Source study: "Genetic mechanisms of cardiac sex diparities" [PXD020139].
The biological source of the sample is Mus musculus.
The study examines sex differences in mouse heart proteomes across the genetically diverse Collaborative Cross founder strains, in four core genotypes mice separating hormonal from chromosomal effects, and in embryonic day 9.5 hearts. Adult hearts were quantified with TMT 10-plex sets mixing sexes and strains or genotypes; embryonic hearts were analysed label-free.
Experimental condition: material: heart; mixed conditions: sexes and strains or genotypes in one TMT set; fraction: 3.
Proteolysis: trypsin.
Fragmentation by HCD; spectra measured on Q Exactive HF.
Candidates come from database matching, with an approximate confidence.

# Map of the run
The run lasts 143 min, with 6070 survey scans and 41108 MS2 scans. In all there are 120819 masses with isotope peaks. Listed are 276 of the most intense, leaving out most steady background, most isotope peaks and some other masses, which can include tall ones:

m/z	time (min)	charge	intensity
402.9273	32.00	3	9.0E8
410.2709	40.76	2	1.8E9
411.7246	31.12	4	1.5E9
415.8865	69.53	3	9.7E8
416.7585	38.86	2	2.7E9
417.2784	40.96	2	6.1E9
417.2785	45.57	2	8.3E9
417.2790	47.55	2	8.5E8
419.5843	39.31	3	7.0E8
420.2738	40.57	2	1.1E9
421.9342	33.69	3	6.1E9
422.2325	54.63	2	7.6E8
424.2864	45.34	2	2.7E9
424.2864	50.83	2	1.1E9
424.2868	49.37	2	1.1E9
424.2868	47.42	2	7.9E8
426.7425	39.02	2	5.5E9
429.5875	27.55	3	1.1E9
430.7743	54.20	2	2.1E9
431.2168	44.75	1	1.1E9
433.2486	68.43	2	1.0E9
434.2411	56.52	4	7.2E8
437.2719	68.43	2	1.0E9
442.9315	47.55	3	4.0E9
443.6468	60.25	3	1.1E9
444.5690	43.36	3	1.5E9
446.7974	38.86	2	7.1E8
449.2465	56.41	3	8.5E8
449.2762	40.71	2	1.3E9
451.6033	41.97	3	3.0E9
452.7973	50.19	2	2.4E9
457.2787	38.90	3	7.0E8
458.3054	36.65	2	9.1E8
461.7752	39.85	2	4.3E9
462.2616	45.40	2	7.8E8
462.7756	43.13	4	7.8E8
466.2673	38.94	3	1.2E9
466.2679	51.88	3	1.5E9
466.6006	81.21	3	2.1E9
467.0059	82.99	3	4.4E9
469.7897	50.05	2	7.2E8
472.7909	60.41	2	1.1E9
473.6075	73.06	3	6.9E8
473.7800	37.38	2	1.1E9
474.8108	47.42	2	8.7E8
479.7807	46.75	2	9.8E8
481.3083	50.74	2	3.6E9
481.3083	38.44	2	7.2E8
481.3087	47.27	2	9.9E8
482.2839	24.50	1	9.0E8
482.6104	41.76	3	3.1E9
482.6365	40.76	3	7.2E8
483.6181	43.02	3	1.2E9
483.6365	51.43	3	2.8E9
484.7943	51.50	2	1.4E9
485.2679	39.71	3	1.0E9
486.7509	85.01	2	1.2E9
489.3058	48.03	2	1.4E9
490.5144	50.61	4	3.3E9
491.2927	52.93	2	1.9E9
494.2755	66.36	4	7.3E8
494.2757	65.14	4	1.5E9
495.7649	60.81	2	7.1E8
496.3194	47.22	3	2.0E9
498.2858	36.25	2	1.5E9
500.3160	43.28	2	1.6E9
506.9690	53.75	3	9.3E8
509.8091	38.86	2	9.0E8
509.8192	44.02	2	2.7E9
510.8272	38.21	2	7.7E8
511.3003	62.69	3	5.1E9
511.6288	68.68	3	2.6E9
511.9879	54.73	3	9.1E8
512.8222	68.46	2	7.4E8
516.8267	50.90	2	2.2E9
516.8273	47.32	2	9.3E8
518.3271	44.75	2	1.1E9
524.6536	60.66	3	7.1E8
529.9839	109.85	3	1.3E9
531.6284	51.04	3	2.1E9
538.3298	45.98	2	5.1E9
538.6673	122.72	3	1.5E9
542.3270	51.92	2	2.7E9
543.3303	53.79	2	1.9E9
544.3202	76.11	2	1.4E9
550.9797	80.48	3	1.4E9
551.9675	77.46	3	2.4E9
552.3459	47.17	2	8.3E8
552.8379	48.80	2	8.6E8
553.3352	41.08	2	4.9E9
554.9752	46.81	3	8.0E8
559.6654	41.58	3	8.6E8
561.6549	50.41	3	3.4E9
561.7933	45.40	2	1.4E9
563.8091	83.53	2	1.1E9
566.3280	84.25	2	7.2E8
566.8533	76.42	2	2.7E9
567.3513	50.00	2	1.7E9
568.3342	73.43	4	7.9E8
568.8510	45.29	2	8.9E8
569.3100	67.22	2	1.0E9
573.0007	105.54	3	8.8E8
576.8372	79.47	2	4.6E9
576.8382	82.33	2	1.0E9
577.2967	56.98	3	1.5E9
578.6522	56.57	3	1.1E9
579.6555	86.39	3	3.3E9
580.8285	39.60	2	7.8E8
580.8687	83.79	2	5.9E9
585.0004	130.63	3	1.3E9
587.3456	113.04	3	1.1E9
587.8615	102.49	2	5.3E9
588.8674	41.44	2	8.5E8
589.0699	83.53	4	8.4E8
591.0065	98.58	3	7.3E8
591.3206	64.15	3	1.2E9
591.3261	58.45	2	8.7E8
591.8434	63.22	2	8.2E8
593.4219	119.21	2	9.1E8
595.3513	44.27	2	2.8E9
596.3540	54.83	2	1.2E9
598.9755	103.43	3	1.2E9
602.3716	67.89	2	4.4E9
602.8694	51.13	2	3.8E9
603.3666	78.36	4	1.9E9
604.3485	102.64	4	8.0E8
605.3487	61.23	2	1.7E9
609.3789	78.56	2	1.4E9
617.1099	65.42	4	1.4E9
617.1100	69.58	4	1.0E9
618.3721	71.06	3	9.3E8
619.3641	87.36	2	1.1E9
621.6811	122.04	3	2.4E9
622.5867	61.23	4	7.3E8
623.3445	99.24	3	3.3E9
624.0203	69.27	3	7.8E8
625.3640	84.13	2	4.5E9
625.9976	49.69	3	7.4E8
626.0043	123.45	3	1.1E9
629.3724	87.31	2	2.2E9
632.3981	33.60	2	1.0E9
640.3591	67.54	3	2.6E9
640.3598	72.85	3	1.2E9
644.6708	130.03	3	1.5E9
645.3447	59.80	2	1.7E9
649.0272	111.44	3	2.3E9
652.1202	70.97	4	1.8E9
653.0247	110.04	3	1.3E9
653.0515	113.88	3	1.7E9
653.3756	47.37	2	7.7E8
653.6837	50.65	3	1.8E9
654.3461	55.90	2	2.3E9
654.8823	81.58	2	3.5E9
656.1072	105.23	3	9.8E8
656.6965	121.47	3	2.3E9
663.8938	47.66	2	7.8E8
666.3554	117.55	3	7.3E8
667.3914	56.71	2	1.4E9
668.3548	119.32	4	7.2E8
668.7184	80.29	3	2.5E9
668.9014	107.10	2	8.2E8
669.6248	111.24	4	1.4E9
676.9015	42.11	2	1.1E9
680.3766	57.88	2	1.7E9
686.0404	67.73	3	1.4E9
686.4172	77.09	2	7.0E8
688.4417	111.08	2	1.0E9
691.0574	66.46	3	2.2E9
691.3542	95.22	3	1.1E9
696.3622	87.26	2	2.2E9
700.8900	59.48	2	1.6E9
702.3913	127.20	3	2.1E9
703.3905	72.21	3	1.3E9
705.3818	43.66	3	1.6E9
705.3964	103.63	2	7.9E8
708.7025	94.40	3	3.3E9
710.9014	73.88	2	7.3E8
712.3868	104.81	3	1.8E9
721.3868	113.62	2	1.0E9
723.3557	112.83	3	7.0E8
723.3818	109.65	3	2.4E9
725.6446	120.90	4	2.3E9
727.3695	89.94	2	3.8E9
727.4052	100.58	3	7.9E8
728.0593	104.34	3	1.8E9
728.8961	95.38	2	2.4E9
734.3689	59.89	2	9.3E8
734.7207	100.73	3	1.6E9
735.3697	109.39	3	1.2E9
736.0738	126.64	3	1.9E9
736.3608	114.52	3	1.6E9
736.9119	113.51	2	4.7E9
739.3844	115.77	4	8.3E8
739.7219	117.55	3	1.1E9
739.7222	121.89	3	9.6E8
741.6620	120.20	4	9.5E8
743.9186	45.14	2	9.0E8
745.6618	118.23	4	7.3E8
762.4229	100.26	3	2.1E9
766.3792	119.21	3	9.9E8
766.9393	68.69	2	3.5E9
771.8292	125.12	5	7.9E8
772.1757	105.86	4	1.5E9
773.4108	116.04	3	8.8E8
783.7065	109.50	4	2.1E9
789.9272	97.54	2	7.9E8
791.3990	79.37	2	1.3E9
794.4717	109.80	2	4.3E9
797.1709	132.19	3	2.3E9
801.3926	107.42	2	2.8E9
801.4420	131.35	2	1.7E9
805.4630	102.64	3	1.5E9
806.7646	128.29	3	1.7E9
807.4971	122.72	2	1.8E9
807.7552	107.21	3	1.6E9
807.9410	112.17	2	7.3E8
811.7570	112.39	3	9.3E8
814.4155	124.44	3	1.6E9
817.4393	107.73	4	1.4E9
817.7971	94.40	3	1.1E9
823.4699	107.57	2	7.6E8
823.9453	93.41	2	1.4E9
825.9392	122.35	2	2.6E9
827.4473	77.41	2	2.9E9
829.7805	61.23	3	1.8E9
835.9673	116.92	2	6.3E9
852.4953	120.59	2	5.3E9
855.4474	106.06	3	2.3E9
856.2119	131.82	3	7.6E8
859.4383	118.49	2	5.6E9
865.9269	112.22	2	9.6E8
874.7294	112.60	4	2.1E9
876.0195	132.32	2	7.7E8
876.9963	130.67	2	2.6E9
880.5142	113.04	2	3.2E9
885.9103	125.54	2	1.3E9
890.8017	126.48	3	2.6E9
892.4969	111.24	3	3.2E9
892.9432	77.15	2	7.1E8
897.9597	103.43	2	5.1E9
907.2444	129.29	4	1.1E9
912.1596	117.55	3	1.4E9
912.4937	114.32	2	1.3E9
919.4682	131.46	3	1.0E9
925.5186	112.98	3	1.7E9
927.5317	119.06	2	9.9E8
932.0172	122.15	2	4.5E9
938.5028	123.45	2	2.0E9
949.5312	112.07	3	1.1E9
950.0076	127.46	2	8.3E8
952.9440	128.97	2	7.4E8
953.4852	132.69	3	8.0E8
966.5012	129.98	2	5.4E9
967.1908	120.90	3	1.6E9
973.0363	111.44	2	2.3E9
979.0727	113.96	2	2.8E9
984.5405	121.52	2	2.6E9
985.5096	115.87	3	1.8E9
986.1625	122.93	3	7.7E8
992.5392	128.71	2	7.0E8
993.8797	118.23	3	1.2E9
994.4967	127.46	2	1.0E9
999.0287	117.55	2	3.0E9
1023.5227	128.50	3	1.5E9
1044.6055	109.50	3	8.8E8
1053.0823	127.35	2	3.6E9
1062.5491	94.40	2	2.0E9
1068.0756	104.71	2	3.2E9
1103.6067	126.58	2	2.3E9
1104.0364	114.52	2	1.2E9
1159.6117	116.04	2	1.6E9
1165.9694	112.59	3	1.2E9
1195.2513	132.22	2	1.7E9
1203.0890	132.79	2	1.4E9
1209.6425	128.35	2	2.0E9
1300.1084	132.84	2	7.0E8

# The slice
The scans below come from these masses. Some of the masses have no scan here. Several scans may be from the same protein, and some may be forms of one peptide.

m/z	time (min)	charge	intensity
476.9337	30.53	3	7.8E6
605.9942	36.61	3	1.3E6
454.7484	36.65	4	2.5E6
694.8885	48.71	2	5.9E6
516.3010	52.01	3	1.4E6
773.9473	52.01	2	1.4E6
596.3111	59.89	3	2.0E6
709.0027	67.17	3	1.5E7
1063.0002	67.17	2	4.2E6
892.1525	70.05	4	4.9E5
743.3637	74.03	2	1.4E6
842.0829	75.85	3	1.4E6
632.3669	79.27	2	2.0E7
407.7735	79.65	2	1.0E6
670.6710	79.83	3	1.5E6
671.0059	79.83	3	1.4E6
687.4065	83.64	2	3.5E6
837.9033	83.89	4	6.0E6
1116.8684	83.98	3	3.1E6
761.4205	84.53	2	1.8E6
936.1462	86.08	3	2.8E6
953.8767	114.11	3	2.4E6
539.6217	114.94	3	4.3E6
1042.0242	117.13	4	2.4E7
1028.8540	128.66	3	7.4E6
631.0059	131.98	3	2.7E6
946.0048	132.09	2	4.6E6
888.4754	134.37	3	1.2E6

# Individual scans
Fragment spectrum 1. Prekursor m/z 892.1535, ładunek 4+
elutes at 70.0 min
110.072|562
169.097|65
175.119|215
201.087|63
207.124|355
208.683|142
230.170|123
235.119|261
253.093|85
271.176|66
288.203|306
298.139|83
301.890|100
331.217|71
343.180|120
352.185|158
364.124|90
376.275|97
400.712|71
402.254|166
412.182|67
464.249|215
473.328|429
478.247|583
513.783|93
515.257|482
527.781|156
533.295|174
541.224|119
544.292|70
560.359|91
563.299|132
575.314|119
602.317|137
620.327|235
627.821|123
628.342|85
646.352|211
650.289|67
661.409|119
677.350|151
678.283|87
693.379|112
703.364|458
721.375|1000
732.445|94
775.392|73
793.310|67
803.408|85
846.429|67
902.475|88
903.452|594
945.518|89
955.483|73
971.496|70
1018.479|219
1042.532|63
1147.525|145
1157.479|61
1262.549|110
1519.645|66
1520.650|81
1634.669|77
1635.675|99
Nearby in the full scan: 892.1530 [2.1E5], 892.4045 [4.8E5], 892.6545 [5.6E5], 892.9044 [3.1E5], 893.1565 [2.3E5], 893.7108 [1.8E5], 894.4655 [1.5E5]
Likeliest peptide: (+229.16)-TAMSTPHVAEPAENEHDEQDEN(+0.98)GAEASAELR (0.99)
Source protein: Moesin (Msn, P26041)
Peaks accounted for:
175.119	y1 +R
288.203	y2 +L
575.314	y5 +SAE
646.352	y6 +A
775.392	y7 +E
846.429	y8 +A
903.452	y9 +G
1018.479	y10 +N(+0.98)
1147.525	y11 +E
1262.549	y12 +D
1519.645	y14 +EQ
1634.669	y15 +D
331.217	b1 +(+229.16)-T
402.254	b2 +A
533.295	b3 +M
620.327	b4 +S
721.375	b5 +T
955.483	b7 +PH
478.247	b7^2
527.781	b8^2 +V
563.299	b9^2 +A
627.821	b10^2 +E
271.176	y2-17
628.342	y6-18
602.317	b4-18
703.364	b5-18
693.379	a5
169.097	PA internal
201.087	AE internal
207.124	PH-28 internal
235.119	PH internal
253.093	HD internal
298.139	AEP internal
412.182	PAEN internal
541.224	PAENE internal
678.283	PAENEH internal
110.072	imm H
230.170	intact tag
1520.650	y14+i
1635.675	y15+i

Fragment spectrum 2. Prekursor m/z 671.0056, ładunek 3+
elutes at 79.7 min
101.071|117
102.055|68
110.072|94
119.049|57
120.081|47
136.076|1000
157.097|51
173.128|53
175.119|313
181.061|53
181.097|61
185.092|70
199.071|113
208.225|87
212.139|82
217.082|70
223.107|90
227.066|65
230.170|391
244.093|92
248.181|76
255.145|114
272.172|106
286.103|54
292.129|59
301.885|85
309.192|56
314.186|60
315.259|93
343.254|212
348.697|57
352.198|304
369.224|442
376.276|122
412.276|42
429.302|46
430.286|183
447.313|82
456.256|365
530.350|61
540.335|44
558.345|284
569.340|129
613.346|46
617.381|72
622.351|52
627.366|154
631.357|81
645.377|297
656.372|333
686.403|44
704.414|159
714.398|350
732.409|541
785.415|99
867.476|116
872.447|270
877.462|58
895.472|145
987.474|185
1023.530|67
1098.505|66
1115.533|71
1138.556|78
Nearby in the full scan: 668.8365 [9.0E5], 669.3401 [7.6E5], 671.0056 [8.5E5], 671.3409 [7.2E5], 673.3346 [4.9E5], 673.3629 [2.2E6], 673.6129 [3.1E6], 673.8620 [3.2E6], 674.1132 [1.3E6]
Likeliest peptide: (+229.16)-LSQSSYQDSESLSPPR via the M+1 peak (0.99)
Source protein: Lamina-associated polypeptide 2, isoforms alpha/zeta (Tmpo, Q61033)
Peaks accounted for:
175.119	y1 +R
272.172	y2 +P
369.224	y3 +P
456.256	y4 +S
569.340	y5 +L
656.372	y6 +S
785.415	y7 +E
872.447	y8 +S
987.474	y9 +D
1115.533	y10 +Q
343.254	b1 +(+229.16)-L
430.286	b2 +S
558.345	b3 +Q
645.377	b4 +S
732.409	b5 +S
895.472	b6 +Y
1023.530	b7 +Q
1138.556	b8 +D
255.145	y2-17
352.198	y3-17
1098.505	y10-17
412.276	b2-18
540.335	b3-18
627.366	b4-18
714.398	b5-18
877.462	b6-18
315.259	a1
530.350	a3
617.381	a4
704.414	a5
867.476	a6
157.097	SP-28 internal
185.092	SP internal
199.071	SE-18 internal
217.082	SE internal
244.093	QD internal
292.129	YQ internal
101.071	imm Q
102.055	imm E
136.076	imm Y
230.170	intact tag

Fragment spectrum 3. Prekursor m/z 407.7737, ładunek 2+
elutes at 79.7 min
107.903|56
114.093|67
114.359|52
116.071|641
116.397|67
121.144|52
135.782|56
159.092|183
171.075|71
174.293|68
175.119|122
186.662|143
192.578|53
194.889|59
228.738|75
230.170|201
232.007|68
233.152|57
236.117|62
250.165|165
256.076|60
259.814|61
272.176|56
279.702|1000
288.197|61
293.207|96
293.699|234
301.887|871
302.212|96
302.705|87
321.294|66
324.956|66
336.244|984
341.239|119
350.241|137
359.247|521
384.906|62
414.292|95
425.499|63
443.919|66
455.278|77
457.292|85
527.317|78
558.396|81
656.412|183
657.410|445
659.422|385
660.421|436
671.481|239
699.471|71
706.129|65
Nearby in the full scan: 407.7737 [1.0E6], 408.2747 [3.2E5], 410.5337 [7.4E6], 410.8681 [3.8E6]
Likeliest peptide: unknown

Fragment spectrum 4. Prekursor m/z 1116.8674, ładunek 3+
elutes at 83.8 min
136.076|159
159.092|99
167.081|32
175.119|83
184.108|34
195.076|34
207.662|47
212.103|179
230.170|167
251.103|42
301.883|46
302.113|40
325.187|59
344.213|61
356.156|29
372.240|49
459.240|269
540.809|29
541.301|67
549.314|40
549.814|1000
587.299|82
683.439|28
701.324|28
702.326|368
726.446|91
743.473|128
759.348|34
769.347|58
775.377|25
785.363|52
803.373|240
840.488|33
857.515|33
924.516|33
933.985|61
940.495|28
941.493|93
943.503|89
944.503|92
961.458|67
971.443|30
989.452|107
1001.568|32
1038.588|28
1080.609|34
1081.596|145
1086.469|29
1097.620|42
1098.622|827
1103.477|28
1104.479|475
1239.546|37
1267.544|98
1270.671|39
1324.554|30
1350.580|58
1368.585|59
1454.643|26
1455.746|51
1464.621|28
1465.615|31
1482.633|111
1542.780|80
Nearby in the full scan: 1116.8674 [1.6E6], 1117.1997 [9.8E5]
Likeliest peptide: (+229.16)-NDQDTWDYTNPNLSGQGDPGSNPNK(+229.16)R (0.99)
Source protein: Heterogeneous nuclear ribonucleoprotein L (Hnrnpl, Q8R081)
Peaks accounted for:
175.119	y1 +R
743.473	y4 +PNK(+229.16)
372.240	y4^2
857.515	y5 +N
1001.568	y7 +GS
1098.622	y8 +P
549.814	y8^2
1270.671	y10 +GD
1455.746	y12 +GQ
1542.780	y13 +S
933.985	y16^2 +PNL
344.213	b1 +(+229.16)-N
459.240	b2 +D
587.299	b3 +Q
702.326	b4 +D
803.373	b5 +T
989.452	b6 +W
1104.479	b7 +D
1267.544	b8 +Y
1368.585	b9 +T
1482.633	b10 +N
726.446	y4-17
840.488	y5-17
1080.609	y8-18
1081.596	y8-17
540.809	y8-18^2
541.301	y8-17^2
785.363	b5-18
971.443	b6-18
1086.469	b7-18
1350.580	b9-18
1464.621	b10-18
1465.615	b10-17
775.377	a5
961.458	a6
1239.546	a8
1454.643	a10
184.108	NP-28 internal
212.103	NP internal
302.113	WD internal
325.187	PNL internal
356.156	PGSN internal
136.076	imm Y
159.092	imm W
230.170	intact tag

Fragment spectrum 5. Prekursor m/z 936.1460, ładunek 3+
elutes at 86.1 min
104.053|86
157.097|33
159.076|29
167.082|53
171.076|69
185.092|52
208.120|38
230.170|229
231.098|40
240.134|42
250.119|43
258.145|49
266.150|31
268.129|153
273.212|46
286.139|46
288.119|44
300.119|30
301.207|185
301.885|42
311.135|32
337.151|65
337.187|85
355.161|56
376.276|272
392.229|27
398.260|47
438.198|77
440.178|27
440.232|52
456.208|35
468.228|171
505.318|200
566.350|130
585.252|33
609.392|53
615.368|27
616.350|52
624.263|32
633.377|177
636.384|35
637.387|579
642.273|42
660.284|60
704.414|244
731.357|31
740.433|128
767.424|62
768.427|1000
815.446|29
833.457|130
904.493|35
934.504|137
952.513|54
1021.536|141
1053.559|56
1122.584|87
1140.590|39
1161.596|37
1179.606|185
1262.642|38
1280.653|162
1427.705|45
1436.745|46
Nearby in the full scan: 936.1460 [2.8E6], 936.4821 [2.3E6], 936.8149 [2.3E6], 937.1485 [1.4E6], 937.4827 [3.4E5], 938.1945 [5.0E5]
Likeliest peptide: (+229.16)-APPAAMPSTSTEGVTGTSTEAQEK(+229.16) (0.99)
Source protein: Microtubule-associated protein (Map4, A0A0G2JFH2)
Peaks accounted for:
376.276	y1 +K(+229.16)
505.318	y2 +E
633.377	y3 +Q
704.414	y4 +A
833.457	y5 +E
934.504	y6 +T
1021.536	y7 +S
1122.584	y8 +T
1179.606	y9 +G
1280.653	y10 +T
1436.745	y12 +GV
301.207	b1 +(+229.16)-A
398.260	b2 +P
566.350	b4 +PA
637.387	b5 +A
768.427	b6 +M
952.513	b8 +PS
1053.559	b9 +T
1140.590	b10 +S
1427.705	b13 +TEG
615.368	y3-18
616.350	y3-17
815.446	y5-18
1161.596	y9-18
1262.642	y10-18
273.212	a1
609.392	a5
740.433	a6
157.097	GV internal
159.076	TG internal
167.082	PS-18 internal
185.092	PS internal
231.098	TE internal
240.134	PAA internal
258.145	GVT internal
266.150	PPA internal
268.129	PST-18 internal
286.139	PST internal
288.119	TEG internal
337.187	PPAA internal
468.228	PPAAM internal
104.053	imm M
230.170	intact tag

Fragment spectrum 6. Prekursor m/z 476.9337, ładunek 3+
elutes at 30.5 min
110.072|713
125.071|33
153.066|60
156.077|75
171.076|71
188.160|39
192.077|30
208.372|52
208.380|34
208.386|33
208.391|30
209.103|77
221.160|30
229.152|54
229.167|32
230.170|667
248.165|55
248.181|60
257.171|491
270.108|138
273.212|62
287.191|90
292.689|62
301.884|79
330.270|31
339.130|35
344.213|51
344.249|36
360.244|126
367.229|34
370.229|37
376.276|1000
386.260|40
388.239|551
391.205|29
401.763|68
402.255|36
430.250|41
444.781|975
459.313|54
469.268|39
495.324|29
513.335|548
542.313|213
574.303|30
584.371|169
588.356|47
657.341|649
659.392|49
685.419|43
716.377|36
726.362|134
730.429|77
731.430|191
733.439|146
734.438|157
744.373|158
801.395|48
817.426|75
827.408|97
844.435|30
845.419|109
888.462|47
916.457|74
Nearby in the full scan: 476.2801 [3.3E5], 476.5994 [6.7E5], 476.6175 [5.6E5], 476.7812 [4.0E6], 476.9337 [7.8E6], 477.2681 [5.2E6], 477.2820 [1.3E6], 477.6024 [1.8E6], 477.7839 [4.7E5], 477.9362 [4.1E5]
Likeliest peptide: (+229.16)-GTPGDSTAHK(+229.16) (0.99)
Source protein: Microtubule-associated protein (Map4, A0A0G2JFH2)
Peaks accounted for:
376.276	y1 +K(+229.16)
513.335	y2 +H
257.171	y2^2
584.371	y3 +A
292.689	y3^2
685.419	y4 +T
287.191	b1 +(+229.16)-G
388.239	b2 +T
542.313	b4 +PG
657.341	b5 +D
744.373	b6 +S
845.419	b7 +T
916.457	b8 +A
495.324	y2-18
370.229	b2-18
726.362	b6-18
827.408	b7-18
360.244	a2
716.377	a6
817.426	a7
888.462	a8
209.103	AH internal
270.108	PGD internal
110.072	imm H
230.170	intact tag

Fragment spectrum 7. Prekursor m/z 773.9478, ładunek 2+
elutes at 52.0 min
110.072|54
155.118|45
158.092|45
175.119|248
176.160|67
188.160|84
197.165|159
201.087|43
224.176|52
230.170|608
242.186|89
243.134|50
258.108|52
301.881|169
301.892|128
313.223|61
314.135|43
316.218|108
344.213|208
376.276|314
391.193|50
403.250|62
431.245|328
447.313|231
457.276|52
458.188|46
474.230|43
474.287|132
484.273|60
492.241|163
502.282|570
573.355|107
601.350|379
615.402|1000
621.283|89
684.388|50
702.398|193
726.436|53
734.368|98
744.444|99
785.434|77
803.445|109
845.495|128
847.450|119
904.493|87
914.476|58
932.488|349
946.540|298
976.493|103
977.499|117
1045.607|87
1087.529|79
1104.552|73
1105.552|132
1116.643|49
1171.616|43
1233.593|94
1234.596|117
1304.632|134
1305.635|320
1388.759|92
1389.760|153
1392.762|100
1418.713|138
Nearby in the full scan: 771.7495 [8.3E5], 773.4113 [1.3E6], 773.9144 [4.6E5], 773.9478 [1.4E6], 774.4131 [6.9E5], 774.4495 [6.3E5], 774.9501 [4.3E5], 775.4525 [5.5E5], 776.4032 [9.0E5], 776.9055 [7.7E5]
Likeliest peptide: (+229.16)-NSAVTTEPAAK(+229.16) (0.99)
Source protein: Microtubule-associated protein (Map4, A0A0G2JFH2)
Peaks accounted for:
376.276	y1 +K(+229.16)
447.313	y2 +A
615.402	y4 +PA
744.444	y5 +E
845.495	y6 +T
946.540	y7 +T
1045.607	y8 +V
1116.643	y9 +A
344.213	b1 +(+229.16)-N
431.245	b2 +S
502.282	b3 +A
601.350	b4 +V
702.398	b5 +T
803.445	b6 +T
932.488	b7 +E
1171.616	b10 +PAA
726.436	y5-18
484.273	b3-18
684.388	b5-18
785.434	b6-18
914.476	b7-18
316.218	a1
403.250	a2
474.287	a3
573.355	a4
904.493	a7
230.170	intact tag

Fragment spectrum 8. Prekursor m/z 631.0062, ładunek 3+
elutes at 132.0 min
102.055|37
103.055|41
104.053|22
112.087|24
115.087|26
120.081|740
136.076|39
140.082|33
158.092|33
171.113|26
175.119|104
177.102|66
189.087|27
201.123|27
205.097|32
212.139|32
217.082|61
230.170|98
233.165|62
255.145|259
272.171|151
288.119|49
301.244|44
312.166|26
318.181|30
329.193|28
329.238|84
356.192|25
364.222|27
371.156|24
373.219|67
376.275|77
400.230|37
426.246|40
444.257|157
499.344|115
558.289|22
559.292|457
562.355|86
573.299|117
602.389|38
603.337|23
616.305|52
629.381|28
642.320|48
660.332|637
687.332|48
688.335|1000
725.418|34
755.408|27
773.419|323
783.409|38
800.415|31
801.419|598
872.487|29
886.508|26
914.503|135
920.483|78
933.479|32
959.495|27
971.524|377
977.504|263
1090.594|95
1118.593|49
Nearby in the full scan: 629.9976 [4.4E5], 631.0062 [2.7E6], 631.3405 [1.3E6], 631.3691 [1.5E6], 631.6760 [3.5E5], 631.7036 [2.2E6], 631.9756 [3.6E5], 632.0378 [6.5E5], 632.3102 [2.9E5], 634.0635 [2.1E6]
Likeliest peptide: (+229.16)-VDDEILGFISEATPR (0.99)
Source protein: Lamina-associated polypeptide 2, isoforms alpha/zeta (Tmpo, Q61033)
Peaks accounted for:
175.119	y1 +R
272.171	y2 +P
373.219	y3 +T
444.257	y4 +A
573.299	y5 +E
660.332	y6 +S
773.419	y7 +I
920.483	y8 +F
977.504	y9 +G
1090.594	y10 +L
329.238	b1 +(+229.16)-V
559.292	b3 +DD
688.335	b4 +E
801.419	b5 +I
914.503	b6 +L
971.524	b7 +G
1118.593	b8 +F
158.092	y1-17
255.145	y2-17
356.192	y3-17
426.246	y4-18
642.320	y6-18
755.408	y7-18
959.495	y9-18
783.409	b5-18
301.244	a1
886.508	a6
171.113	LG internal
177.102	GF-28 internal
189.087	SE-28 internal
201.123	IS internal
205.097	GF internal
217.082	SE internal
288.119	SEA internal
318.181	LGF internal
102.055	imm E
112.087	imm R-17
120.081	imm F
230.170	intact tag

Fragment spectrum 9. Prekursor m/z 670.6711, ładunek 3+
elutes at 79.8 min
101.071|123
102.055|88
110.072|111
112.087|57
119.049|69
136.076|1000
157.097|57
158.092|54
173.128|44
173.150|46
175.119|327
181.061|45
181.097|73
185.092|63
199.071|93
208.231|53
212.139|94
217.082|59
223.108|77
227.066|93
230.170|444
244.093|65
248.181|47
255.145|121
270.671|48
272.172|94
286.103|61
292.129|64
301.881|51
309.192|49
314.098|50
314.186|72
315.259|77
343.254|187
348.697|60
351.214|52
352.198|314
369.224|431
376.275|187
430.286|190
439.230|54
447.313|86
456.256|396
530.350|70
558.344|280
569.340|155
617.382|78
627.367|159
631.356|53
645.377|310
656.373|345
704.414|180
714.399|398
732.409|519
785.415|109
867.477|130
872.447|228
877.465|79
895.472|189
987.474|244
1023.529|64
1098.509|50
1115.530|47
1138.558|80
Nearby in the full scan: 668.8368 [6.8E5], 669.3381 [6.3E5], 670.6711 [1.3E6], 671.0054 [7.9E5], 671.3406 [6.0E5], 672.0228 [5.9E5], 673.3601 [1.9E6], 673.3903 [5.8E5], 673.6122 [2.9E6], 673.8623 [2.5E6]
Likeliest peptide: (+229.16)-LSQSSYQDSESLSPPR (0.99)
Source protein: Lamina-associated polypeptide 2, isoforms alpha/zeta (Tmpo, Q61033)
Peaks accounted for:
175.119	y1 +R
272.172	y2 +P
369.224	y3 +P
456.256	y4 +S
569.340	y5 +L
656.373	y6 +S
785.415	y7 +E
872.447	y8 +S
987.474	y9 +D
1115.530	y10 +Q
343.254	b1 +(+229.16)-L
430.286	b2 +S
558.344	b3 +Q
645.377	b4 +S
732.409	b5 +S
895.472	b6 +Y
1023.529	b7 +Q
1138.558	b8 +D
158.092	y1-17
255.145	y2-17
351.214	y3-18
352.198	y3-17
439.230	y4-17
1098.509	y10-17
627.367	b4-18
714.399	b5-18
877.465	b6-18
315.259	a1
530.350	a3
617.382	a4
704.414	a5
867.477	a6
157.097	SP-28 internal
185.092	SP internal
199.071	SE-18 internal
217.082	SE internal
244.093	QD internal
292.129	YQ internal
101.071	imm Q
102.055	imm E
112.087	imm R-17
136.076	imm Y
230.170	intact tag

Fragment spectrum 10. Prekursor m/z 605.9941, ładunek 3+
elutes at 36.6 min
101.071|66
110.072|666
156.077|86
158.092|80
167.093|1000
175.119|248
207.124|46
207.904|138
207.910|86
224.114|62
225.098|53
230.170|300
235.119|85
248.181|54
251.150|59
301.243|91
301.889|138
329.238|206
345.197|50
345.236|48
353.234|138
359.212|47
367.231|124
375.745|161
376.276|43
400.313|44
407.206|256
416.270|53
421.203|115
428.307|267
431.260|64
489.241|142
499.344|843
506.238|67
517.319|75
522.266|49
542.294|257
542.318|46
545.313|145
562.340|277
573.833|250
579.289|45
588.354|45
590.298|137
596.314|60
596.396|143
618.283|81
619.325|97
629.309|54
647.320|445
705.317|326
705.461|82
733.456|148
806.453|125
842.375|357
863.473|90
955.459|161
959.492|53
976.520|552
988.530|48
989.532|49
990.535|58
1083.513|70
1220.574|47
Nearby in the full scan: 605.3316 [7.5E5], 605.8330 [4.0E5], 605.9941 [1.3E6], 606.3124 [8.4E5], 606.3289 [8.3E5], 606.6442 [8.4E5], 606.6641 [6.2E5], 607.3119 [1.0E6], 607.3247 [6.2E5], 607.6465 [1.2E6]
Likeliest peptide: (+229.16)-VVAPHQLHSEANER (0.99)
Source protein: Mitochondrial import inner membrane translocase subunit Tim29 (Timm29, Q8BGX2)
Peaks accounted for:
175.119	y1 +R
489.241	y4 +ANE
618.283	y5 +E
705.317	y6 +S
842.375	y7 +H
955.459	y8 +L
1083.513	y9 +Q
1220.574	y10 +H
329.238	b1 +(+229.16)-V
428.307	b2 +V
499.344	b3 +A
596.396	b4 +P
733.456	b5 +H
367.231	b5^2
431.260	b6^2 +Q
158.092	y1-17
301.243	a1
400.313	a2
705.461	a5
101.071	imm Q
110.072	imm H
230.170	intact tag

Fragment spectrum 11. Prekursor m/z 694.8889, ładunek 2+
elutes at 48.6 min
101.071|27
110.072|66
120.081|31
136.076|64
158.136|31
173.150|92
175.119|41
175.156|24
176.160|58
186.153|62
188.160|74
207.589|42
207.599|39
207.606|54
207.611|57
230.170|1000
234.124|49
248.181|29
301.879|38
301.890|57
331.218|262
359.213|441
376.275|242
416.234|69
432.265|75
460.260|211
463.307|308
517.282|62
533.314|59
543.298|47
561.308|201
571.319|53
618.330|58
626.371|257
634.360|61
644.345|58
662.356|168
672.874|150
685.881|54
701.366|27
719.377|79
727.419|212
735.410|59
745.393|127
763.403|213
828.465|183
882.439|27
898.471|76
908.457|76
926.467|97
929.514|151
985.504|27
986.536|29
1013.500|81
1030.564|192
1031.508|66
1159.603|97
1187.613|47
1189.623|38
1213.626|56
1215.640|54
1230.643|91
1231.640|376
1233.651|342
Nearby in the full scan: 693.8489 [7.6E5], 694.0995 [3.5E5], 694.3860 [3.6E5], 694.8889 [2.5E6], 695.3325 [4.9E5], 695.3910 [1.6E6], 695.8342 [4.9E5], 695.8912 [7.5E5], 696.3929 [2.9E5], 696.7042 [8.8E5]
Likeliest peptide: (+229.16)-ETTTTYSK(+229.16) (0.99)
Source protein: Lamina-associated polypeptide 2, isoforms alpha/zeta (Tmpo, Q61033)
Peaks accounted for:
376.275	y1 +K(+229.16)
463.307	y2 +S
626.371	y3 +Y
727.419	y4 +T
828.465	y5 +T
929.514	y6 +T
1030.564	y7 +T
359.213	b1 +(+229.16)-E
460.260	b2 +T
561.308	b3 +T
662.356	b4 +T
763.403	b5 +T
926.467	b6 +Y
1013.500	b7 +S
543.298	b3-18
644.345	b4-18
745.393	b5-18
908.457	b6-18
331.218	a1
432.265	a2
533.314	a3
634.360	a4
735.410	a5
898.471	a6
985.504	a7
685.881	precursor-18^2
136.076	imm Y
230.170	intact tag

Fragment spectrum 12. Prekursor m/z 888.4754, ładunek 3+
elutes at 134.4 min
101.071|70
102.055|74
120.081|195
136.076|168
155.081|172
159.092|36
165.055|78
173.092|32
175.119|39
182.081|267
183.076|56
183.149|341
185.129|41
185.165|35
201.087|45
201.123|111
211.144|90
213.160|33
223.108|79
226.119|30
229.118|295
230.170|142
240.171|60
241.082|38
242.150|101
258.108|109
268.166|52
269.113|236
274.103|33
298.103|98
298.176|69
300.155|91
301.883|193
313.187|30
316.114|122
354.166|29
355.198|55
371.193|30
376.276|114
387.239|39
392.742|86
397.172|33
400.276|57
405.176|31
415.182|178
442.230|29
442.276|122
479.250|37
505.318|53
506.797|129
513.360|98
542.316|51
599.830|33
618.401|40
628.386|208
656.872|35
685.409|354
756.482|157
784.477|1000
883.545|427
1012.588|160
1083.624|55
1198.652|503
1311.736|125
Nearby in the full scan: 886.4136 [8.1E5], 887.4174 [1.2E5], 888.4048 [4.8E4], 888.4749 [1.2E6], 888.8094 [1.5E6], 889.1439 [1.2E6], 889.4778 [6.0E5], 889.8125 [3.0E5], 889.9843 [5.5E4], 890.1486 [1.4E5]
Likeliest peptide: (+229.16)-GLIDGVVEADLVEALQEFGPISY (0.99)
Source protein: Heterogeneous nuclear ribonucleoprotein L (Hnrnpl, Q8R081)
Peaks accounted for:
182.081	y1 +Y
269.113	y2 +S
479.250	y4 +PI
400.276	b2 +(+229.16)-GL
513.360	b3 +I
628.386	b4 +D
685.409	b5 +G
784.477	b6 +V
883.545	b7 +V
1012.588	b8 +E
1083.624	b9 +A
1198.652	b10 +D
1311.736	b11 +L
756.482	a6
155.081	GP internal
173.092	EA-28 internal
183.076	EA-18 internal
183.149	PI-28 internal
185.129	AL internal
185.165	LV-28 internal
201.087	EA internal
201.123	IS internal
211.144	PI internal
213.160	LV internal
229.118	ID internal
242.150	LQ internal
258.108	QE internal
268.166	GPI internal
298.103	EAD-18 internal
298.176	PIS internal
300.155	VEA internal
313.187	ALQ internal
316.114	EAD internal
355.198	GPIS internal
371.193	LQE internal
405.176	QEF internal
415.182	VEAD internal
442.230	EALQ internal
101.071	imm Q
102.055	imm E
120.081	imm F
136.076	imm Y
230.170	intact tag

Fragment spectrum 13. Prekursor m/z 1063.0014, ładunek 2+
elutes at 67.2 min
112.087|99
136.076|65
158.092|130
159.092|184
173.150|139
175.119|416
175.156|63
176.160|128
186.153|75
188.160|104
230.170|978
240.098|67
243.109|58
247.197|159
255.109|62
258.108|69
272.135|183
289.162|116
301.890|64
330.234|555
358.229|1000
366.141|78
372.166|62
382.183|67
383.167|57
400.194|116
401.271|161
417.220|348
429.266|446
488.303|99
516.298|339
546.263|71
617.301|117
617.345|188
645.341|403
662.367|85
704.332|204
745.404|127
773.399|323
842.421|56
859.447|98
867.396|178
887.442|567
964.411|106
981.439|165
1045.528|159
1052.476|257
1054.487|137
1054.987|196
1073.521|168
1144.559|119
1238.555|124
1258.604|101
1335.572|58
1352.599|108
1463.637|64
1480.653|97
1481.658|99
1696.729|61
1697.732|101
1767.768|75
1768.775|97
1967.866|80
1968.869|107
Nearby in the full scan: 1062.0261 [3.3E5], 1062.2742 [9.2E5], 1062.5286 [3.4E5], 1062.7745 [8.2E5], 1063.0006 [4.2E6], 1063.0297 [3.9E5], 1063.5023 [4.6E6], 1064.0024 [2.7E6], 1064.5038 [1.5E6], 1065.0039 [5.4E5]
Likeliest peptide: (+229.16)-QASEQNWANYSAEQNR (0.99)
Source protein: Gap junction alpha-1 protein (Gja1, P23242)
Peaks accounted for:
175.119	y1 +R
289.162	y2 +N
417.220	y3 +Q
546.263	y4 +E
617.301	y5 +A
704.332	y6 +S
867.396	y7 +Y
981.439	y8 +N
1052.476	y9 +A
1238.555	y10 +W
1352.599	y11 +N
1480.653	y12 +Q
1696.729	y14 +SE
1767.768	y15 +A
358.229	b1 +(+229.16)-Q
429.266	b2 +A
516.298	b3 +S
645.341	b4 +E
773.399	b5 +Q
887.442	b6 +N
1073.521	b7 +W
1144.559	b8 +A
1258.604	b9 +N
158.092	y1-17
272.135	y2-17
400.194	y3-17
964.411	y8-17
1335.572	y11-17
1463.637	y12-17
330.234	a1
401.271	a2
488.303	a3
617.345	a4
745.404	a5
859.447	a6
1045.528	a7
1054.487	precursor-17^2
240.098	EQ-18 internal
243.109	QN internal
258.108	EQ internal
372.166	NWA internal
112.087	imm R-17
136.076	imm Y
159.092	imm W
230.170	intact tag
1054.987	precursor-17^2+i
1481.658	y12+i
1697.732	y14+i
1768.775	y15+i

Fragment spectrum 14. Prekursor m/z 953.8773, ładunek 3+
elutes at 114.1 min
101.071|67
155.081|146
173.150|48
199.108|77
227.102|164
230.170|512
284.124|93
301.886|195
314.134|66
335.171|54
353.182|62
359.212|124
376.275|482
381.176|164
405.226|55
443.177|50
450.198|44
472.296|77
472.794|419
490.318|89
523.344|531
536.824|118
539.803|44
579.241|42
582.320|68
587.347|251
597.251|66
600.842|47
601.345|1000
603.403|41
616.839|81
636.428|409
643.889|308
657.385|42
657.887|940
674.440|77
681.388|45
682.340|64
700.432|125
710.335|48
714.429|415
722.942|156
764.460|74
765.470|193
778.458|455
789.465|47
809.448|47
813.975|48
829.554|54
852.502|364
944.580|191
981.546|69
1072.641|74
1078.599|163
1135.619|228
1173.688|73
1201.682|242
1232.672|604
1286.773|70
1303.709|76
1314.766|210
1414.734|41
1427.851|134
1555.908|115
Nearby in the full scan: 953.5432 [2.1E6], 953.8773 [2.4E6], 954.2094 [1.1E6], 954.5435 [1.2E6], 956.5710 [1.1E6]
Likeliest peptide: (+229.16)-ELK(+229.16)DQELIQAPGPESELFK(+229.16) via the M+1 peak (0.99)
Source protein: Microtubule-associated protein (Map4, A0A0G2JFH2)
Peaks accounted for:
376.275	y1 +K(+229.16)
523.344	y2 +F
636.428	y3 +L
765.470	y4 +E
852.502	y5 +S
981.546	y6 +E
1078.599	y7 +P
539.803	y7^2
1135.619	y8 +G
1232.672	y9 +P
616.839	y9^2
1303.709	y10 +A
359.212	b1 +(+229.16)-E
472.296	b2 +L
829.554	b3 +K(+229.16)
944.580	b4 +D
472.794	b4^2
1072.641	b5 +Q
536.824	b5^2
1201.682	b6 +E
601.345	b6^2
1314.766	b7 +L
657.887	b7^2
1427.851	b8 +I
714.429	b8^2
1555.908	b9 +Q
778.458	b9^2
813.975	b10^2 +A
1414.734	y11-17
1173.688	a6
1286.773	a7
155.081	PG internal
199.108	PE-28 internal
227.102	PE internal
284.124	GPE internal
314.134	PES internal
381.176	PGPE internal
443.177	PESE internal
597.251	PGPESE internal
101.071	imm Q
230.170	intact tag

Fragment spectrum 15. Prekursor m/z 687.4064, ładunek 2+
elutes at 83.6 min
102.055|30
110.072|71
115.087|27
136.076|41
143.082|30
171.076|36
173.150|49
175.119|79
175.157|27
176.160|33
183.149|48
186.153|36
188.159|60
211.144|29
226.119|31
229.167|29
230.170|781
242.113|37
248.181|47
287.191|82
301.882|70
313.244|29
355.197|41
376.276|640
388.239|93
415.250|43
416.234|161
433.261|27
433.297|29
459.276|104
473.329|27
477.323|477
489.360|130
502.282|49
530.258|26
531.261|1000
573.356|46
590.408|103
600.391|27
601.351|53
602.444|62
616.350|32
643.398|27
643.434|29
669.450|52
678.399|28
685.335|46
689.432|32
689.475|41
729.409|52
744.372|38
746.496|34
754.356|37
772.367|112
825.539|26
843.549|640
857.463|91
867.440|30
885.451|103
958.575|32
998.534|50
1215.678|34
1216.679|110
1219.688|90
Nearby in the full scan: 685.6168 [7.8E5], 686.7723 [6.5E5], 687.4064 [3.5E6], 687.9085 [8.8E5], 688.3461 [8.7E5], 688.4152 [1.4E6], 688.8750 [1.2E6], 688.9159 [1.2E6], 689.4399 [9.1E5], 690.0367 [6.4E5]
Likeliest peptide: (+229.16)-GEDPGSLIK(+229.16) (0.99)
Source protein: Transmembrane protein 205 (Tmem205, Q91XE8)
Peaks accounted for:
376.276	y1 +K(+229.16)
489.360	y2 +I
602.444	y3 +L
689.475	y4 +S
746.496	y5 +G
843.549	y6 +P
958.575	y7 +D
287.191	b1 +(+229.16)-G
416.234	b2 +E
531.261	b3 +D
685.335	b5 +PG
772.367	b6 +S
885.451	b7 +L
998.534	b8 +I
825.539	y6-18
754.356	b6-18
867.440	b7-18
388.239	a2
744.372	a6
678.399	precursor-18^2
242.113	PGS internal
355.197	PGSL internal
102.055	imm E
230.170	intact tag

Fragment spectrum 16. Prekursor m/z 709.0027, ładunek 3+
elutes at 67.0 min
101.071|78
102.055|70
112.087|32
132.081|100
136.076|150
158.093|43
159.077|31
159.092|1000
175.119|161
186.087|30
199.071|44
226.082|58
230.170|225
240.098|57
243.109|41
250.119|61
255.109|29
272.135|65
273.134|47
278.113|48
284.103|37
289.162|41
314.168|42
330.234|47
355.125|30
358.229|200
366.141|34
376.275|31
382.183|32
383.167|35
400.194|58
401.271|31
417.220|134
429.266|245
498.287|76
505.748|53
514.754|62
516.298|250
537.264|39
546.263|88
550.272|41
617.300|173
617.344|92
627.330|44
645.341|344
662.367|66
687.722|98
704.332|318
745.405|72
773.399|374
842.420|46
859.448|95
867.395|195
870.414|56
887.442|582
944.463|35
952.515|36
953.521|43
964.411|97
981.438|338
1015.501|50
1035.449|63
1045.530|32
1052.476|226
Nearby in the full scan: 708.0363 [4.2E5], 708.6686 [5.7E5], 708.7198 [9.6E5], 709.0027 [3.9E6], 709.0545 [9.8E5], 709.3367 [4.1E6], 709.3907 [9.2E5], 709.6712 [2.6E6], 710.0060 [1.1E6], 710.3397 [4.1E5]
Same neutral mass as scan 13, in a different charge state and at about the same time. Recurring here: that scan's y2, y3, y4, y5, y6, y7, y8 and y9.
Likeliest peptide: (+229.16)-QASEQNWANYSAEQNR (0.99)
Source protein: Gap junction alpha-1 protein (Gja1, P23242)
Peaks accounted for:
175.119	y1 +R
289.162	y2 +N
417.220	y3 +Q
546.263	y4 +E
617.300	y5 +A
704.332	y6 +S
867.395	y7 +Y
981.438	y8 +N
1052.476	y9 +A
358.229	b1 +(+229.16)-Q
429.266	b2 +A
516.298	b3 +S
645.341	b4 +E
773.399	b5 +Q
887.442	b6 +N
158.093	y1-17
272.135	y2-17
400.194	y3-17
964.411	y8-17
1035.449	y9-17
498.287	b3-18
627.330	b4-18
870.414	b6-17
330.234	a1
401.271	a2
617.344	a4
745.405	a5
859.448	a6
159.077	AS internal
186.087	AN internal
243.109	QN internal
250.119	NY-28 internal
278.113	NY internal
101.071	imm Q
102.055	imm E
112.087	imm R-17
136.076	imm Y
159.092	imm W
230.170	intact tag

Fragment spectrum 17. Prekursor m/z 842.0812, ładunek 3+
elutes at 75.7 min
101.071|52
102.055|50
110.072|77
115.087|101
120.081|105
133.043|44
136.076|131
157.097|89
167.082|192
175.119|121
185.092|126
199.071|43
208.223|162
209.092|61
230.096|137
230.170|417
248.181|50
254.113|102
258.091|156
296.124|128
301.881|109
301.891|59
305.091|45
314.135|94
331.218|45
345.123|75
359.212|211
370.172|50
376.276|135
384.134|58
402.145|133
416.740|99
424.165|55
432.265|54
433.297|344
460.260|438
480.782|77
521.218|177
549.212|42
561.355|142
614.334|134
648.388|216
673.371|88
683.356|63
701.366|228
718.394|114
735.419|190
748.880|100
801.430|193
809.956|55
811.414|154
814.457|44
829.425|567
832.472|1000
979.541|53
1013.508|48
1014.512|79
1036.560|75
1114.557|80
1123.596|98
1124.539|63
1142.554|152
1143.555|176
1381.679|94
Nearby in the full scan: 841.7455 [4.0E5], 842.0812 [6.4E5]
Likeliest peptide: (+229.16)-ETPGSQPSEPC(+57.02)SGFPSSQGK(+229.16) via the M+2 peak (0.99)
Source protein: Microtubule-associated protein (Map4, A0A0G2JFH2)
Peaks accounted for:
376.276	y1 +K(+229.16)
433.297	y2 +G
561.355	y3 +Q
648.388	y4 +S
735.419	y5 +S
832.472	y6 +P
416.740	y6^2
979.541	y7 +F
1036.560	y8 +G
1123.596	y9 +S
359.212	b1 +(+229.16)-E
460.260	b2 +T
614.334	b4 +PG
701.366	b5 +S
829.425	b6 +Q
1013.508	b8 +PS
1142.554	b9 +E
718.394	y5-17
814.457	y6-18
683.356	b5-18
811.414	b6-18
1124.539	b9-18
331.218	a1
432.265	a2
673.371	a5
801.430	a6
1114.557	a9
157.097	PS-28 internal
167.082	PS-18 internal
185.092	PS internal
230.096	PC(+57.02)-28 internal
258.091	PC(+57.02) internal
296.124	PSE-18 internal
305.091	C(+57.02)SG internal
314.135	PSE internal
345.123	PC(+57.02)S internal
370.172	PGSQ internal
402.145	PC(+57.02)SG internal
549.212	PC(+57.02)SGF internal
101.071	imm Q
102.055	imm E
120.081	imm F
133.043	imm C(cam)
230.170	intact tag
1014.512	b8+i
1143.555	b9+i

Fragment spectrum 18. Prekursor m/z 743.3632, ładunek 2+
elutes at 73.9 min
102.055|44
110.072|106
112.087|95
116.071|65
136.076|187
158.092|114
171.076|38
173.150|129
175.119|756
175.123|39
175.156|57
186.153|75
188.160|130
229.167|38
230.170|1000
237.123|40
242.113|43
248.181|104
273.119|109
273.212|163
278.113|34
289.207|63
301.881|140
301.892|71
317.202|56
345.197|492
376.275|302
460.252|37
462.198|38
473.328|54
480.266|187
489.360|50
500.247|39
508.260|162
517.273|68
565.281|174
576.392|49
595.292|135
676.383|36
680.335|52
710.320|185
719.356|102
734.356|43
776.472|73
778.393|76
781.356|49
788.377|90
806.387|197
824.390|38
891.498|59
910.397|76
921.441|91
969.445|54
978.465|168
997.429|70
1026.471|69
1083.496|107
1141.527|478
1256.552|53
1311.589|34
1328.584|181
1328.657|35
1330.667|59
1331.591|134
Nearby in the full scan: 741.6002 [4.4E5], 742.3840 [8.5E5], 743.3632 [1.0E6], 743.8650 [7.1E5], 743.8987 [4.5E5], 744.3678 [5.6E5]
Likeliest peptide: (+229.16)-DYGPGSYGGLDR (0.99)
Source protein: DBIRD complex subunit ZNF326 (Znf326, O88291)
Peaks accounted for:
175.119	y1 +R
460.252	y4 +GLD
517.273	y5 +G
680.335	y6 +Y
824.390	y8 +GS
921.441	y9 +P
978.465	y10 +G
1141.527	y11 +Y
345.197	b1 +(+229.16)-D
508.260	b2 +Y
565.281	b3 +G
719.356	b5 +PG
806.387	b6 +S
969.445	b7 +Y
1026.471	b8 +G
1083.496	b9 +G
158.092	y1-17
273.119	y2-17
500.247	y5-17
788.377	b6-18
317.202	a1
480.266	a2
778.393	a6
734.356	precursor-18^2
242.113	PGS internal
278.113	YGG internal
462.198	PGSYG internal
112.087	imm R-17
136.076	imm Y
230.170	intact tag

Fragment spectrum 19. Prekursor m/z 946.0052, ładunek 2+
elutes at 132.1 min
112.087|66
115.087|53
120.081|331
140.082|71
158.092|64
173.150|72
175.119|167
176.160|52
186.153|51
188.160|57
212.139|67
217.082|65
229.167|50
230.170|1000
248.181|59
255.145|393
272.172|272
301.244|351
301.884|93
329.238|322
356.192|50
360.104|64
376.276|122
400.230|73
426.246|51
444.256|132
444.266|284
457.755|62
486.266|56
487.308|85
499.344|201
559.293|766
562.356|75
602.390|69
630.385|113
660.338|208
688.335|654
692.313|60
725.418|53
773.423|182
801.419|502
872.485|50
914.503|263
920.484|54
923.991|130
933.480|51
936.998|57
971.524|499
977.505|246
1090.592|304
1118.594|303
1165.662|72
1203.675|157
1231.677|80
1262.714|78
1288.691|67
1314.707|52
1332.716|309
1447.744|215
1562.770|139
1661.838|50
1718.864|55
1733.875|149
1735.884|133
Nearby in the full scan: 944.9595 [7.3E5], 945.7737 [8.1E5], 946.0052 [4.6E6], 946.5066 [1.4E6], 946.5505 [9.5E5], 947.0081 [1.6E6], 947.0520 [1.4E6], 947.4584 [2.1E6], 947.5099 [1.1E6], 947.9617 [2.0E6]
Same neutral mass as scan 8, in a different charge state and at about the same time. Recurring here: scan 8's y1, y2, y4, y6, y7, y8, y9 and y10.
Likeliest peptide: (+229.16)-VDDEILGFISEATPR (0.99)
Source protein: Lamina-associated polypeptide 2, isoforms alpha/zeta (Tmpo, Q61033)
Peaks accounted for:
175.119	y1 +R
272.172	y2 +P
444.256	y4 +AT
660.338	y6 +SE
773.423	y7 +I
920.484	y8 +F
977.505	y9 +G
1090.592	y10 +L
1203.675	y11 +I
1332.716	y12 +E
1562.770	y14 +DD
329.238	b1 +(+229.16)-V
444.266	b2 +D
559.293	b3 +D
688.335	b4 +E
801.419	b5 +I
914.503	b6 +L
971.524	b7 +G
1118.594	b8 +F
1231.677	b9 +I
1447.744	b11 +SE
158.092	y1-17
255.145	y2-17
356.192	y3-17
426.246	y4-18
1314.707	y12-18
301.244	a1
936.998	precursor-18^2
217.082	SE internal
360.104	DDE internal
112.087	imm R-17
120.081	imm F
230.170	intact tag

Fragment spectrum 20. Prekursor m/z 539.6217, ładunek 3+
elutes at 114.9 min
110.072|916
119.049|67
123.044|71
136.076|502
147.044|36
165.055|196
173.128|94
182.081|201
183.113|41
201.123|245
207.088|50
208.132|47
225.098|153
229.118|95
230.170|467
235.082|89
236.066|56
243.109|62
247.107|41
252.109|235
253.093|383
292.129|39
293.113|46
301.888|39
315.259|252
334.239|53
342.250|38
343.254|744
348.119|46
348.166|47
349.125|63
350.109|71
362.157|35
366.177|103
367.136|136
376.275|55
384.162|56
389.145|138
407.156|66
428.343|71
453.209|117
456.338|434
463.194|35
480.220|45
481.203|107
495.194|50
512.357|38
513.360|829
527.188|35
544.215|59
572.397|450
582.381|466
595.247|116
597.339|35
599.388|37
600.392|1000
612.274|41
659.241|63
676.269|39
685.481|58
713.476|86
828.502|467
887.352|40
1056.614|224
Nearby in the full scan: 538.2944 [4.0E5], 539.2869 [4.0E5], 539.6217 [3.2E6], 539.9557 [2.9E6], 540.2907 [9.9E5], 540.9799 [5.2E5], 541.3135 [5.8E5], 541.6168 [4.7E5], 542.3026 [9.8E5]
Likeliest peptide: no reliable match

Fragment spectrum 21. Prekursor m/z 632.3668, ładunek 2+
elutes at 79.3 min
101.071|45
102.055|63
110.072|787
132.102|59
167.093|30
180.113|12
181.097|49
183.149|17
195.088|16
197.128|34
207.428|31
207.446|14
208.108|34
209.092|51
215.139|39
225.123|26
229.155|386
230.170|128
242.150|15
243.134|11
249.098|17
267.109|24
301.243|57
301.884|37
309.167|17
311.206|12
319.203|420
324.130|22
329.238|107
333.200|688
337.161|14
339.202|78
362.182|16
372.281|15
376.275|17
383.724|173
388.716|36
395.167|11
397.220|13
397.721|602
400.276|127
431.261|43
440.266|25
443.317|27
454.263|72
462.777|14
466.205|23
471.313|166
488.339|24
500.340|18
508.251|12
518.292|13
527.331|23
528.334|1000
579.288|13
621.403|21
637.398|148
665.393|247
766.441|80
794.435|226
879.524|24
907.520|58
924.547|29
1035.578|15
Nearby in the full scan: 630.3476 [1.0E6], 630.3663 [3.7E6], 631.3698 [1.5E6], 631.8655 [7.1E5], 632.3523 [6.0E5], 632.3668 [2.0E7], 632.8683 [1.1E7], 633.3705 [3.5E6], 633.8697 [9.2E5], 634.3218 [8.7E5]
Likeliest peptide: (+229.16)-VAAGHELQPL (0.99)
Source protein: Gap junction alpha-1 protein (Gja1, P23242)
Peaks accounted for:
132.102	y1 +L
229.155	y2 +P
329.238	b1 +(+229.16)-V
400.276	b2 +A
471.313	b3 +A
528.334	b4 +G
665.393	b5 +H
333.200	b5^2
794.435	b6 +E
397.721	b6^2
907.520	b7 +L
454.263	b7^2
1035.578	b8 +Q
518.292	b8^2
339.202	y3-18
388.716	b6-18^2
301.243	a1
372.281	a2
443.317	a3
500.340	a4
637.398	a5
766.441	a6
879.524	a7
167.093	GH-28 internal
195.088	GH internal
215.139	EL-28 internal
225.123	EL-18 internal
242.150	LQ internal
243.134	EL internal
249.098	HE-18 internal
267.109	HE internal
324.130	GHE internal
337.161	AAGH internal
395.167	AGHE internal
508.251	HELQ internal
101.071	imm Q
102.055	imm E
110.072	imm H
230.170	intact tag

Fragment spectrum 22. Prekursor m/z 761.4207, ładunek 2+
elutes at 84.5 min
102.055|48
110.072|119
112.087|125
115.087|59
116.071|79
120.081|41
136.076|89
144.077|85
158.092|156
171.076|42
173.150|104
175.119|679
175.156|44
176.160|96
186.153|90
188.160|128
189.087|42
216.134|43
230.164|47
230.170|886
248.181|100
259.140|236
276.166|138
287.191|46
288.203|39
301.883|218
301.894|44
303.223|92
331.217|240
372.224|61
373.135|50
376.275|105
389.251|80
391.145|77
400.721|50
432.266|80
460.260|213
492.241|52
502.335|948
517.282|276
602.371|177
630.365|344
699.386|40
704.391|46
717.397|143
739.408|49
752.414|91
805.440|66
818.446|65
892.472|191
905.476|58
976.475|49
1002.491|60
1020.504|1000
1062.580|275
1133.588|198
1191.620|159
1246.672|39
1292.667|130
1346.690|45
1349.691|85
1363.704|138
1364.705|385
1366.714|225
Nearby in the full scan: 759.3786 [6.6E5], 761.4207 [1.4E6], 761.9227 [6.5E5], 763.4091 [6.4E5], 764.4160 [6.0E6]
Likeliest peptide: (+229.16)-TEGISTSDIITR (0.99)
Source protein: Choline-phosphate cytidylyltransferase A (Pcyt1a, P49586) (or a close relative)
Peaks accounted for:
175.119	y1 +R
276.166	y2 +T
389.251	y3 +I
502.335	y4 +I
704.391	y6 +SD
805.440	y7 +T
892.472	y8 +S
1062.580	y10 +GI
1191.620	y11 +E
331.217	b1 +(+229.16)-T
460.260	b2 +E
517.282	b3 +G
630.365	b4 +I
717.397	b5 +S
818.446	b6 +T
905.476	b7 +S
1020.504	b8 +D
1133.588	b9 +I
1246.672	b10 +I
158.092	y1-17
259.140	y2-17
372.224	y3-17
699.386	b5-18
1002.491	b8-18
303.223	a1
432.266	a2
602.371	a4
752.414	precursor-18^2
171.076	ST-18 internal
189.087	ST internal
391.145	STSD internal
102.055	imm E
112.087	imm R-17
230.170	intact tag

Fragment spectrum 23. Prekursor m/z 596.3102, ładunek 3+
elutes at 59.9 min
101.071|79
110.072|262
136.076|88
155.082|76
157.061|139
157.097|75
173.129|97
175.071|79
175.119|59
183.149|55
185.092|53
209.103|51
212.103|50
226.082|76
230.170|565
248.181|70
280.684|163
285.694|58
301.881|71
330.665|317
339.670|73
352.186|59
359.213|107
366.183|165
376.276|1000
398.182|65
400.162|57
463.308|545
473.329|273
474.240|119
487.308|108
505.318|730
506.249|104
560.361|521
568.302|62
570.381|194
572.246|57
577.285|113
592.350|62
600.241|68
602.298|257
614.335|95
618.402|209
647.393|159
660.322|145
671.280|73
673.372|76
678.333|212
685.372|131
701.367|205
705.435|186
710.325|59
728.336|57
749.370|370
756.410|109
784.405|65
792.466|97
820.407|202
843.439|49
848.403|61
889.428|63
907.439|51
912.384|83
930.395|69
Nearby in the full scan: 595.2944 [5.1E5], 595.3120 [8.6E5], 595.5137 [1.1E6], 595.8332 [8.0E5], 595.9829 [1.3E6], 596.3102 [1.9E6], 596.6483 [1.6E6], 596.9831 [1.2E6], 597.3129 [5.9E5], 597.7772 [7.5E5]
Likeliest peptide: SDPYHATTGPLSPSK(+229.16) (0.99)
Source protein: Gap junction alpha-1 protein (Gja1, P23242)
Peaks accounted for:
376.276	y1 +K(+229.16)
463.308	y2 +S
560.361	y3 +P
280.684	y3^2
647.393	y4 +S
600.241	b5
671.280	b6 +A
930.395	b9 +TTG
912.384	b9-18
175.071	a2
572.246	a5
398.182	PYH internal
110.072	imm H
136.076	imm Y
230.170	intact tag

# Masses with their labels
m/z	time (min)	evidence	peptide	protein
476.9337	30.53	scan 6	(+229.16)-GTPGDSTAHK(+229.16)	Map4
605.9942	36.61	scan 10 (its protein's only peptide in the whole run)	(+229.16)-VVAPHQLHSEANER	Timm29 (rests on one peptide)
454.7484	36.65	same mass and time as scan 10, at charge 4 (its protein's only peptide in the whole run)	(+229.16)-VVAPHQLHSEANER	Timm29 (rests on one peptide)
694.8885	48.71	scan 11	(+229.16)-ETTTTYSK(+229.16)	Tmpo
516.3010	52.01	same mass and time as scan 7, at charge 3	(+229.16)-NSAVTTEPAAK(+229.16)	Map4
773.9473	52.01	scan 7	(+229.16)-NSAVTTEPAAK(+229.16)	Map4
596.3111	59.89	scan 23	SDPYHATTGPLSPSK(+229.16)	Gja1
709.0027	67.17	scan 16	(+229.16)-QASEQNWANYSAEQNR	Gja1
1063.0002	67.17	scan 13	(+229.16)-QASEQNWANYSAEQNR	Gja1
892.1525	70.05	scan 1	(+229.16)-TAMSTPHVAEPAENEHDEQDEN(+0.98)GAEASAELR	Msn
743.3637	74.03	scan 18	(+229.16)-DYGPGSYGGLDR	Znf326
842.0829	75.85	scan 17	(+229.16)-ETPGSQPSEPC(+57.02)SGFPSSQGK(+229.16) via the M+2 peak	Map4
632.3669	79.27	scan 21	(+229.16)-VAAGHELQPL	Gja1
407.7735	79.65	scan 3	not assigned	-
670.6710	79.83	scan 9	(+229.16)-LSQSSYQDSESLSPPR	Tmpo
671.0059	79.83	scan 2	(+229.16)-LSQSSYQDSESLSPPR via the M+1 peak	Tmpo
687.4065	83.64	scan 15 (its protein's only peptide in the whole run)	(+229.16)-GEDPGSLIK(+229.16)	Tmem205 (rests on one peptide)
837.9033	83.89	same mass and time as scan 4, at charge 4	(+229.16)-NDQDTWDYTNPNLSGQGDPGSNPNK(+229.16)R	Hnrnpl
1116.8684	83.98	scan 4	(+229.16)-NDQDTWDYTNPNLSGQGDPGSNPNK(+229.16)R	Hnrnpl
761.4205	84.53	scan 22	(+229.16)-TEGISTSDIITR	Pcyt1a (or a close relative)
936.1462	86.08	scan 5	(+229.16)-APPAAMPSTSTEGVTGTSTEAQEK(+229.16)	Map4
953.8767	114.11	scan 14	(+229.16)-ELK(+229.16)DQELIQAPGPESELFK(+229.16) via the M+1 peak	Map4
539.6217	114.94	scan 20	not assigned	-
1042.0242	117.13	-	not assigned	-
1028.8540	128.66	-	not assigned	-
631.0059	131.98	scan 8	(+229.16)-VDDEILGFISEATPR	Tmpo
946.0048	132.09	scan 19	(+229.16)-VDDEILGFISEATPR	Tmpo
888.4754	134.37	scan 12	(+229.16)-GLIDGVVEADLVEALQEFGPISY	Hnrnpl

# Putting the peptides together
- Scans 2, 8, 9, 11 and 19: 3 peptides of Lamina-associated polypeptide 2, isoforms alpha/zeta (Tmpo, Q61033). These scans cover residues 314-321, 410-425 and 535-549 of its 693 residues.
- Scans 4 and 12: 2 peptides of Heterogeneous nuclear ribonucleoprotein L (Hnrnpl, Q8R081). These scans cover residues 105-127 and 275-300 of its 586 residues.
- Scans 5, 6, 7, 14 and 17: 5 peptides of Microtubule-associated protein (Map4, A0A0G2JFH2). These scans cover residues 27-46, 272-281, 367-385, 637-647 and 811-834 of its 1441 residues.
- Scans 13, 16, 21 and 23: 3 peptides of Gap junction alpha-1 protein (Gja1, P23242). These scans cover residues 244-258, 304-319 and 347-356 of its 382 residues.